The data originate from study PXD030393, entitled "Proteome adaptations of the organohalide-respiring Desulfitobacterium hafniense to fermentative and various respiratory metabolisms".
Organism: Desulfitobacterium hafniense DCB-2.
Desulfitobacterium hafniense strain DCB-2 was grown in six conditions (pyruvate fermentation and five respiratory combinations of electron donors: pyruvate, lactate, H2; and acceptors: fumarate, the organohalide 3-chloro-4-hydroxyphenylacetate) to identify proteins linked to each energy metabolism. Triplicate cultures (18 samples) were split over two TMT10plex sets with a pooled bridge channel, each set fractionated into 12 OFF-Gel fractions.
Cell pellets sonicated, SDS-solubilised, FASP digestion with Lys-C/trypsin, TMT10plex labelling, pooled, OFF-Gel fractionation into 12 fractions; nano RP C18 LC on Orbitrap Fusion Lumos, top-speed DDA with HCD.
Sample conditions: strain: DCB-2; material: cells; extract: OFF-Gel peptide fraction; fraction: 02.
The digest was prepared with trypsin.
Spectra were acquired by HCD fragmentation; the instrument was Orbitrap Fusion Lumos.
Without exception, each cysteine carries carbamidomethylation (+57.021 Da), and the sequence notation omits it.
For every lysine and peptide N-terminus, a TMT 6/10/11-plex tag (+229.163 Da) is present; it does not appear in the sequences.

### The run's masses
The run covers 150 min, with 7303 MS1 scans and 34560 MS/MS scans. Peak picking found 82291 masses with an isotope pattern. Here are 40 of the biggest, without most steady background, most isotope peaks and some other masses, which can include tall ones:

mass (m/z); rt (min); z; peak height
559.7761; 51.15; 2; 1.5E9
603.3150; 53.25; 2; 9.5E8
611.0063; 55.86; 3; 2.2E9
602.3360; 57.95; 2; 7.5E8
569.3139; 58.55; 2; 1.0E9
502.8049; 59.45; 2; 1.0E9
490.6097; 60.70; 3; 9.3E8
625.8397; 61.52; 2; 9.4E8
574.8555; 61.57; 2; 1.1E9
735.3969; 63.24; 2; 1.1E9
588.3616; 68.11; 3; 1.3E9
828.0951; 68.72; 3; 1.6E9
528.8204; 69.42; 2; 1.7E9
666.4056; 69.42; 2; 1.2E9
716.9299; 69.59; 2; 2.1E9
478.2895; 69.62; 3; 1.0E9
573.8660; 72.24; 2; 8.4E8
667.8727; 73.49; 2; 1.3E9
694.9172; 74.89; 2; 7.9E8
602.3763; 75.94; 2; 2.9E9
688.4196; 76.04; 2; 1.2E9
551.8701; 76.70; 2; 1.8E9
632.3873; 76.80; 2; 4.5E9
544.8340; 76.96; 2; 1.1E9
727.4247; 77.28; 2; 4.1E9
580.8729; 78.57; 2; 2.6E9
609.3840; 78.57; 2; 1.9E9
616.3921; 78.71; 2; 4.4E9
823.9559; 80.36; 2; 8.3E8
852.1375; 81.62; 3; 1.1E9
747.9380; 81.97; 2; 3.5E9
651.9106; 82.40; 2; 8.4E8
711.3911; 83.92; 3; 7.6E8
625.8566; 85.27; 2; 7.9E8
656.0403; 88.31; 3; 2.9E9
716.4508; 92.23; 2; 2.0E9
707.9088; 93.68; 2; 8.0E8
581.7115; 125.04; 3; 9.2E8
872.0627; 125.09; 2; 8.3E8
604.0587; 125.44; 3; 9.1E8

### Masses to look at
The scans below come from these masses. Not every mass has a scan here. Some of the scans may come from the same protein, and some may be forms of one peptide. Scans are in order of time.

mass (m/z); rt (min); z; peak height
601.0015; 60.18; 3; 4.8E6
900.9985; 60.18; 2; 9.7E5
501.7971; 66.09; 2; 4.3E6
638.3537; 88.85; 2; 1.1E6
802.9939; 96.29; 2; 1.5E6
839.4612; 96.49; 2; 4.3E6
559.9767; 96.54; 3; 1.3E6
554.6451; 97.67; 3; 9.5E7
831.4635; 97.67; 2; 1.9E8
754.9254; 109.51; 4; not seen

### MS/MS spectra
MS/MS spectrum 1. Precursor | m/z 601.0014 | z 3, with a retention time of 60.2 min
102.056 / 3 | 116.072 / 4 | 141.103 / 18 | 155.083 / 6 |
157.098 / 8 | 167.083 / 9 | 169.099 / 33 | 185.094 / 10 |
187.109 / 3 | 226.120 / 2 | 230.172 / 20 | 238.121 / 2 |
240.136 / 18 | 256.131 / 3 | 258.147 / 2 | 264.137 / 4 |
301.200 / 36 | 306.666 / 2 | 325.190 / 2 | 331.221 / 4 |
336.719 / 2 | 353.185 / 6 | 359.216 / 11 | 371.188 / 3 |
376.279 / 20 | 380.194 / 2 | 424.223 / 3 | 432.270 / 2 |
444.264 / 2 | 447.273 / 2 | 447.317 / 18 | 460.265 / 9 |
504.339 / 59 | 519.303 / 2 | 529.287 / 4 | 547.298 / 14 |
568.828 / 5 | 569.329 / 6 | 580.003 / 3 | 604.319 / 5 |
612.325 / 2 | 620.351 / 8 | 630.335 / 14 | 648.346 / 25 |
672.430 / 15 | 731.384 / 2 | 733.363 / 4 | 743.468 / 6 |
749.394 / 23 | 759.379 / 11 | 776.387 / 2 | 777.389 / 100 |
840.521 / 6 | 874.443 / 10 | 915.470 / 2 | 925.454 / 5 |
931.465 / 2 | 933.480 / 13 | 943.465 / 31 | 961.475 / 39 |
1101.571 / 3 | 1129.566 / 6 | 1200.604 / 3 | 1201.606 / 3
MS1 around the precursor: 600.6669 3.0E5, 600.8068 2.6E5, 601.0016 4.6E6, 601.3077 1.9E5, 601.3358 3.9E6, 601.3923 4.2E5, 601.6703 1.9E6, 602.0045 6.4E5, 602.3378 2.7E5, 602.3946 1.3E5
What each peak is:
y1 +K: 376.279
y2 +A: 447.317
y3 +G: 504.339
y4²⁺ +P: 301.200
y5 +A: 672.430
y5²⁺: 336.719
y6 +A: 743.468
y7 +P: 840.521
b1 +Q[+0.9840]: 359.216
b2 +T: 460.265
b3 +S: 547.298
b4 +T: 648.346
b5 +E: 777.389
b6 +P: 874.443
b7 +S: 961.475
b9 +PA: 1129.566
b10 +A: 1200.604
b3-H2O: 529.287
b4-H2O: 630.335
b5-H2O: 759.379
b7-H2O: 943.465
a1: 331.221
a2: 432.270
a3: 519.303
a4: 620.351
a5: 749.394
a7: 933.480
a9: 1101.571
internal-PA-CO: 141.103
internal-PG: 155.083
internal-PS-CO: 157.098
internal-PS-H2O: 167.083
internal-PA: 169.099
internal-PS: 185.094
internal-APG: 226.120
internal-SPA-H2O: 238.121
internal-PAA: 240.136
internal-SPA: 256.131
internal-PSPA: 353.185
internal-PSPAA: 424.223
imm. E: 102.056
intact tag: 230.172
b10+i: 1201.606
Proposed sequence: Q[+0.9840]TSTEPSPAAPGAK
How sure: 0.99

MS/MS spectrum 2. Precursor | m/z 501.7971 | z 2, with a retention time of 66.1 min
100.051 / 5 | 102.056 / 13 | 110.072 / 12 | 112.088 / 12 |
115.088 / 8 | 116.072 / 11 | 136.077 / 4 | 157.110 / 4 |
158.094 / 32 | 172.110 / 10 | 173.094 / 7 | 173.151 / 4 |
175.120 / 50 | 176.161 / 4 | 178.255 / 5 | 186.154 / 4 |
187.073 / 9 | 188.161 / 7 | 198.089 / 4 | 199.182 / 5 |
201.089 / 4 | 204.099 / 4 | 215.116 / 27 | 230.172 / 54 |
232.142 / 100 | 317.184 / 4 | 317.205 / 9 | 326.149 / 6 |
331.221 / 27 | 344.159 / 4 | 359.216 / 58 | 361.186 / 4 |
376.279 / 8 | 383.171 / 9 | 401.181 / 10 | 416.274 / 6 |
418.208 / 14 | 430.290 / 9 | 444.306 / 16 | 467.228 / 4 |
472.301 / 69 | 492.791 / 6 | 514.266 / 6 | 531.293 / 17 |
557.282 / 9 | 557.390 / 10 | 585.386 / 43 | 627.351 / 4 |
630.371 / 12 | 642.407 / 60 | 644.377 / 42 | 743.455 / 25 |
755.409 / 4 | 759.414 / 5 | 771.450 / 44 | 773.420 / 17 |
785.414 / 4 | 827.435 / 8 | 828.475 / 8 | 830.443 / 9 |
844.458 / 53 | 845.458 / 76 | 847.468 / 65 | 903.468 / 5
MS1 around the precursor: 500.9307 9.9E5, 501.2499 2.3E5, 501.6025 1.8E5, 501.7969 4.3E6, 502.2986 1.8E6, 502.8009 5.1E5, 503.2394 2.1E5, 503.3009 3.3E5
What each peak is:
y1 +R: 175.120
y2 +G: 232.142
y3 +E: 361.186
y4 +G: 418.208
y5 +L: 531.293
y6 +L: 644.377
b1 +E: 359.216
b2 +L: 472.301
b3 +L: 585.386
b4 +G: 642.407
b5 +E: 771.450
b6 +G: 828.475
y1-H2O: 157.110
y1-NH3: 158.094
y2-NH3: 215.116
y3-NH3: 344.159
y4-NH3: 401.181
y5-NH3: 514.266
y6-NH3: 627.351
a1: 331.221
a2: 444.306
a3: 557.390
a5: 743.455
prec-H2O²⁺: 492.791
internal-GE: 187.073
imm. E: 102.056
imm. R-NH3: 112.088
intact tag: 230.172
Proposed sequence: ELLGEGR
How sure: 0.99

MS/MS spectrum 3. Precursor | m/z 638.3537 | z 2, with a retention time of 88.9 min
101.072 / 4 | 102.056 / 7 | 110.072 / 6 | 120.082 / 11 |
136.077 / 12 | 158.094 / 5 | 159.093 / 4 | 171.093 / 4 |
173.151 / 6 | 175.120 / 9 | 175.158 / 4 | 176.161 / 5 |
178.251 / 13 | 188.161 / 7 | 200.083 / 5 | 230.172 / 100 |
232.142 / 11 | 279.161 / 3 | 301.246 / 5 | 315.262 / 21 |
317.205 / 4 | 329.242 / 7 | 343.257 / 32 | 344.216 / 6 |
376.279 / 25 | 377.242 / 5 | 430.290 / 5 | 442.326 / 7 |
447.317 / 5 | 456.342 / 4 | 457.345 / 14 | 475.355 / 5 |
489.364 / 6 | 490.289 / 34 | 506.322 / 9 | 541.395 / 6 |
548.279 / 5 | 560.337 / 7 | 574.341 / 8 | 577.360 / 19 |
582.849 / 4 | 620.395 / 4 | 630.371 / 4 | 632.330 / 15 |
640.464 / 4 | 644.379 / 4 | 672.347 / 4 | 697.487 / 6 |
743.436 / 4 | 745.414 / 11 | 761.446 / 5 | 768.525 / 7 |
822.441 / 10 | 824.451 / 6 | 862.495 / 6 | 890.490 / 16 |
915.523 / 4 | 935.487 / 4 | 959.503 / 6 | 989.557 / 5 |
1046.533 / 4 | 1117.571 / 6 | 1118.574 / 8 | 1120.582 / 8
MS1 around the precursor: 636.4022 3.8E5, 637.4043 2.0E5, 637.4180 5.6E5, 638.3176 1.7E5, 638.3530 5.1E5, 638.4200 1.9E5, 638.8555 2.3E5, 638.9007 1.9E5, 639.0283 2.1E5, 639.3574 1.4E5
Compared with scan 2, the neutral mass is about 273.11 Da heavier. Shared peaks include scan 2's y1, y2 and y6. Moved by the same mass: scan 2's b1 to 632.330 (b3 here), b2 to 745.414 (b4 here), b4 to 915.523 (b6 here).
What each peak is:
y1 +R: 175.120
y2 +G: 232.142
y6: 644.379
y8 +WE: 959.503
b1 +S: 317.205
b3 +WE: 632.330
b4 +L: 745.414
b6 +LG: 915.523
y1-NH3: 158.094
imm. E: 102.056
imm. W: 159.093
intact tag: 230.172
Proposed sequence: SWELLGEGR
How sure: 0.80

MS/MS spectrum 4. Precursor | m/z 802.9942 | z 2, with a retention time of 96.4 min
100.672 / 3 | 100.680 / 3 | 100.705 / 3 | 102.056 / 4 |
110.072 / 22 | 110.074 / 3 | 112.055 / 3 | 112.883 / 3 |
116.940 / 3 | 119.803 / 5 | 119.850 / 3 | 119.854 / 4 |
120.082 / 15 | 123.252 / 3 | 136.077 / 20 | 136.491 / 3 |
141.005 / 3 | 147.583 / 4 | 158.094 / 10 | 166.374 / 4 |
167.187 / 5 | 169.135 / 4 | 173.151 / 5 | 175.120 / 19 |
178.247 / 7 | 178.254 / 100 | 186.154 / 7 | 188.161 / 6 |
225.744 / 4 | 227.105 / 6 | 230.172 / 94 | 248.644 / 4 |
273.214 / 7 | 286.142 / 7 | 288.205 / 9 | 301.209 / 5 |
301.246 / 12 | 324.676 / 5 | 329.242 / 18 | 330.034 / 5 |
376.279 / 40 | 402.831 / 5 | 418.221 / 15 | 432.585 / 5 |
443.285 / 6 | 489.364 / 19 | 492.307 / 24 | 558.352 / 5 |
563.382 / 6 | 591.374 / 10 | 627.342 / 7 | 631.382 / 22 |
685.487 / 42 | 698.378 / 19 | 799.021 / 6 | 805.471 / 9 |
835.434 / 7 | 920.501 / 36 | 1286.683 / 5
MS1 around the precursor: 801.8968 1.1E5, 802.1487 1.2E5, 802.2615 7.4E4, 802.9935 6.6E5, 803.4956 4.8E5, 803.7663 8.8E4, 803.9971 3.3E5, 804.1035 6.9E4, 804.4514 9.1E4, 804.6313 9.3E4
What each peak is:
y1 +K: 376.279
y2 +L: 489.364
y4 +PV: 685.487
b1 +V: 329.242
b2 +Y: 492.307
b3 +V: 591.374
b5 +VD: 805.471
b6 +D: 920.501
a1: 301.246
a3: 563.382
imm. Y: 136.077
intact tag: 230.172
Proposed sequence: VYVVDDPVLK
How sure: 0.99

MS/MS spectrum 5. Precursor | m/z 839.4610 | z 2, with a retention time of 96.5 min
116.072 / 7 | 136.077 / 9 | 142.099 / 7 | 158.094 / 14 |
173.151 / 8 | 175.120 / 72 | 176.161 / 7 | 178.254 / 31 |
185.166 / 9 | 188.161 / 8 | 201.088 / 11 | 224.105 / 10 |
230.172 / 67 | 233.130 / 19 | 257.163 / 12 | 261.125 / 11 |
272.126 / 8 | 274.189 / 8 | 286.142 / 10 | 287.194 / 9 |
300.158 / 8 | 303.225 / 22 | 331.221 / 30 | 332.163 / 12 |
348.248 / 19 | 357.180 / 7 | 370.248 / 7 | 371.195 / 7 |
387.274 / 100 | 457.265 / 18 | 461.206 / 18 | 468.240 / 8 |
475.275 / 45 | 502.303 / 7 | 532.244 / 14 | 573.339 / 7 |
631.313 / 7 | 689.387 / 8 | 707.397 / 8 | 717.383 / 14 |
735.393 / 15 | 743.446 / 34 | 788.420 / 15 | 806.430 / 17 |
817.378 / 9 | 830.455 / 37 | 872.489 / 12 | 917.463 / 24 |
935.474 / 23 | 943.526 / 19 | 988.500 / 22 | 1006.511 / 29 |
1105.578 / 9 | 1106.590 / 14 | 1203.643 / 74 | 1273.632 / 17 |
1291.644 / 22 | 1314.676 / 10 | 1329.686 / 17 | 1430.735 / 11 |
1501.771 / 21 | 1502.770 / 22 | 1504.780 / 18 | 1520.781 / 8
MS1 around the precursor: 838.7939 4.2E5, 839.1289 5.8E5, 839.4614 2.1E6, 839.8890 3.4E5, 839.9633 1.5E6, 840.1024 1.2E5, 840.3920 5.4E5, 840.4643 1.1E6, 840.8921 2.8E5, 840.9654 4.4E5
What each peak is: none made
Proposed sequence: no reliable match

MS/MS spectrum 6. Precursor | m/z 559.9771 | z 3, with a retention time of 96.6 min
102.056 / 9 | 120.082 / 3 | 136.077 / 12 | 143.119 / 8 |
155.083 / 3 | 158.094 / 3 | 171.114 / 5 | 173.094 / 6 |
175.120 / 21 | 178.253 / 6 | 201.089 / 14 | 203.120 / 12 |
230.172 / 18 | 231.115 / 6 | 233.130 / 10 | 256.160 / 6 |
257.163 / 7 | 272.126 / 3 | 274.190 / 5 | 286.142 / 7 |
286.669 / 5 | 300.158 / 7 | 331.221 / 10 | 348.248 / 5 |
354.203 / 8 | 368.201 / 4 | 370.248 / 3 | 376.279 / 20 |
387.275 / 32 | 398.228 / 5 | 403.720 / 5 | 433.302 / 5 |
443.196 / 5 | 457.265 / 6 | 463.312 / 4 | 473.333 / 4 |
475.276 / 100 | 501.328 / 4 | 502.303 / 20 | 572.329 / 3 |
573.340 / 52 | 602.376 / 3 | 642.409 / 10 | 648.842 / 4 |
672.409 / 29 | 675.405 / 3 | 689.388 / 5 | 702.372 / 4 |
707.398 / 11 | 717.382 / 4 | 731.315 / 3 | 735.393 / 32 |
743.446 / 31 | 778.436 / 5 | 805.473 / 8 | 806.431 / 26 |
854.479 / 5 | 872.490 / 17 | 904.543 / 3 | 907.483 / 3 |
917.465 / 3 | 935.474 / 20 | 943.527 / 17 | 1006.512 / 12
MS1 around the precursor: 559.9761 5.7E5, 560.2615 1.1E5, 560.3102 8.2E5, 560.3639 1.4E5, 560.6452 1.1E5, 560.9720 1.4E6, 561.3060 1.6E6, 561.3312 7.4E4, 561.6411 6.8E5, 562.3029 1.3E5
What each peak is: none made
Proposed sequence: unidentified

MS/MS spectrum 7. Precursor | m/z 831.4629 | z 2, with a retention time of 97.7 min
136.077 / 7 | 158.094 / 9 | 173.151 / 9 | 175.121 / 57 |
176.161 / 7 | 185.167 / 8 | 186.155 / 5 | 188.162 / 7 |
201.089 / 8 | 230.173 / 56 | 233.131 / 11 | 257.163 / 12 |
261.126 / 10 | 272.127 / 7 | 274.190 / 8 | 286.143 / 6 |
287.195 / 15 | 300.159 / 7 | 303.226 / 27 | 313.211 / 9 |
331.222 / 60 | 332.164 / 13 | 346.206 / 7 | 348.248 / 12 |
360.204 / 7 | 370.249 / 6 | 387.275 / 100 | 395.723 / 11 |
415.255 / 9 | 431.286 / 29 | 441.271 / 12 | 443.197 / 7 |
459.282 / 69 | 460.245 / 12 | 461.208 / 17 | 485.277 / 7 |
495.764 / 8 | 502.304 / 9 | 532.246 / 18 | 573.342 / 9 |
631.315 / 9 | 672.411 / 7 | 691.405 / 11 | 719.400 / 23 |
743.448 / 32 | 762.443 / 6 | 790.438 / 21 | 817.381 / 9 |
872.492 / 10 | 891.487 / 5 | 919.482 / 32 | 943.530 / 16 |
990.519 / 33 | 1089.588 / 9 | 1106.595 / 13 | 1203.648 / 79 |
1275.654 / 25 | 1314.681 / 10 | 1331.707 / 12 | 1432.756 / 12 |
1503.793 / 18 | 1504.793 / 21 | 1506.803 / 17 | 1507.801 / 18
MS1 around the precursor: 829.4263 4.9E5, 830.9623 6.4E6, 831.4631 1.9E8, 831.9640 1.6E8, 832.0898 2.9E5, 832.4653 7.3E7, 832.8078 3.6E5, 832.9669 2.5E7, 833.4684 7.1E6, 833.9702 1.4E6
What each peak is:
y1 +R: 175.121
y2 +V: 274.190
y3 +L: 387.275
y4 +D: 502.304
y5 +A: 573.342
y6 +V: 672.411
y7 +A: 743.448
y8 +E: 872.492
y9 +A: 943.530
y10 +Y: 1106.595
y11 +P: 1203.648
y12 +Q: 1331.707
b1 +T: 331.222
b2 +Q: 459.282
b4 +PY: 719.400
b5 +A: 790.438
b6 +E: 919.482
b7 +A: 990.519
b8 +V: 1089.588
b10 +AD: 1275.654
y1-NH3: 158.094
y2-NH3: 257.163
y3-NH3: 370.249
y4-NH3: 485.277
y12-NH3: 1314.681
b2-H2O: 441.271
a1: 303.226
a2: 431.286
a4: 691.405
a5: 762.443
a6: 891.487
internal-AE: 201.089
internal-PY-CO: 233.131
internal-PY: 261.126
internal-AEA: 272.127
internal-VAD: 286.143
internal-EAV: 300.159
internal-PYA: 332.164
internal-PYAE: 461.208
internal-PYAEA: 532.246
internal-PYAEAV: 631.315
imm. Y: 136.077
intact tag: 230.173
Proposed sequence: TQPYAEAVADLVR
How sure: 0.99

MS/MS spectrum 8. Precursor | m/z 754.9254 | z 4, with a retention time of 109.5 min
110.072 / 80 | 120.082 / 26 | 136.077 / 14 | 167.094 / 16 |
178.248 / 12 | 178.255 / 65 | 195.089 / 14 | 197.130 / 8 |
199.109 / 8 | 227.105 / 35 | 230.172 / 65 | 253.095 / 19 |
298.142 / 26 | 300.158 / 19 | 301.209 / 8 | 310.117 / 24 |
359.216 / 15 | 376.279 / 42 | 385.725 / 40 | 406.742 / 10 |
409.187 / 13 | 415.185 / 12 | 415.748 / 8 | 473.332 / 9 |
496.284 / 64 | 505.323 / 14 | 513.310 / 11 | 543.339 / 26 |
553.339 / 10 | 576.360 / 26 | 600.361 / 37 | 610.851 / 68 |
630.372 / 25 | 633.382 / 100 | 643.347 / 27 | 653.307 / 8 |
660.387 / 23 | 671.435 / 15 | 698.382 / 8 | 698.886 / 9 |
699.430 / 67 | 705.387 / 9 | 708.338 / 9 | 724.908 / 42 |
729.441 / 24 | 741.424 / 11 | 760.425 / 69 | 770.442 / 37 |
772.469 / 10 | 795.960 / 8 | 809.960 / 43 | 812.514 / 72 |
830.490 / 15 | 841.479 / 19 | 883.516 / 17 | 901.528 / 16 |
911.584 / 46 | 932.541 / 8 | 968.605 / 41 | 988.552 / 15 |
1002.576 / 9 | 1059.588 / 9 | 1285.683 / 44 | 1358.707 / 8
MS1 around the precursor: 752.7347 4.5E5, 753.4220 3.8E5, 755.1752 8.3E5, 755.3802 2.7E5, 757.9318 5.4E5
What each peak is:
y1 +K: 376.279
y2 +E: 505.323
y3 +A: 576.360
y4 +G: 633.382
y5 +H: 770.442
y5²⁺: 385.725
y6 +A: 841.479
y7 +F: 988.552
y8 +A: 1059.588
y10 +PE: 1285.683
y10²⁺: 643.347
b1 +E: 359.216
b3 +LA: 543.339
b4 +G: 600.361
b5 +V: 699.430
b6 +L: 812.514
b7 +V: 911.584
b8 +G: 968.605
b9²⁺ +H: 553.339
b10²⁺ +D: 610.851
b11²⁺ +V: 660.387
b12²⁺ +E: 724.908
b13²⁺ +A: 760.425
b14²⁺ +V: 809.960
a5: 671.435
internal-GH-CO: 167.094
internal-GH: 195.089
internal-PE-CO: 199.109
internal-PE: 227.105
internal-HD: 253.095
internal-PEA: 298.142
internal-VEA: 300.158
internal-GHD: 310.117
internal-VGHD: 409.187
internal-DVEA: 415.185
internal-PEAFAH: 653.307
imm. H: 110.072
imm. F: 120.082
intact tag: 230.172
Proposed sequence: ELAGVLVGHDVEAVIPEAFAHGAEK
How sure: 0.99

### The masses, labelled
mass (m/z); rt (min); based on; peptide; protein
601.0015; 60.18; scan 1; Q[+0.9840]TSTEPSPAAPGAK; Electron transfer flavoprotein alpha/beta-subunit (B8FX80)
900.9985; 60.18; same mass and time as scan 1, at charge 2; Q[+0.9840]TSTEPSPAAPGAK; Electron transfer flavoprotein alpha/beta-subunit (B8FX80)
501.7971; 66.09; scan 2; ELLGEGR; Electron transfer flavoprotein alpha/beta-subunit (B8FX80)
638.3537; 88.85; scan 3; SWELLGEGR (uncertain); Electron transfer flavoprotein alpha/beta-subunit (B8FX80), if the peptide is right
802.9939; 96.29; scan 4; VYVVDDPVLK; Electron transfer flavoprotein alpha/beta-subunit (B8FX80)
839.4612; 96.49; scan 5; unlabelled; -
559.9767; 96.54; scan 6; unlabelled; -
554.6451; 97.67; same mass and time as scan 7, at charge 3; TQPYAEAVADLVR; Electron transfer flavoprotein alpha/beta-subunit (B8FX80)
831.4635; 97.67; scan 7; TQPYAEAVADLVR; Electron transfer flavoprotein alpha/beta-subunit (B8FX80)
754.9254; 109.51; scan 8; ELAGVLVGHDVEAVIPEAFAHGAEK; Electron transfer flavoprotein alpha/beta-subunit (B8FX80)

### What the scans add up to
- Scans 1, 2, 4, 7 and 8: 5 peptides of Electron transfer flavoprotein alpha/beta-subunit (Dhaf_2775, B8FX80). These scans cover residues 68-81, 115-121, 130-164 and 168-180 of its 428 residues. Scan 3 may belong here too.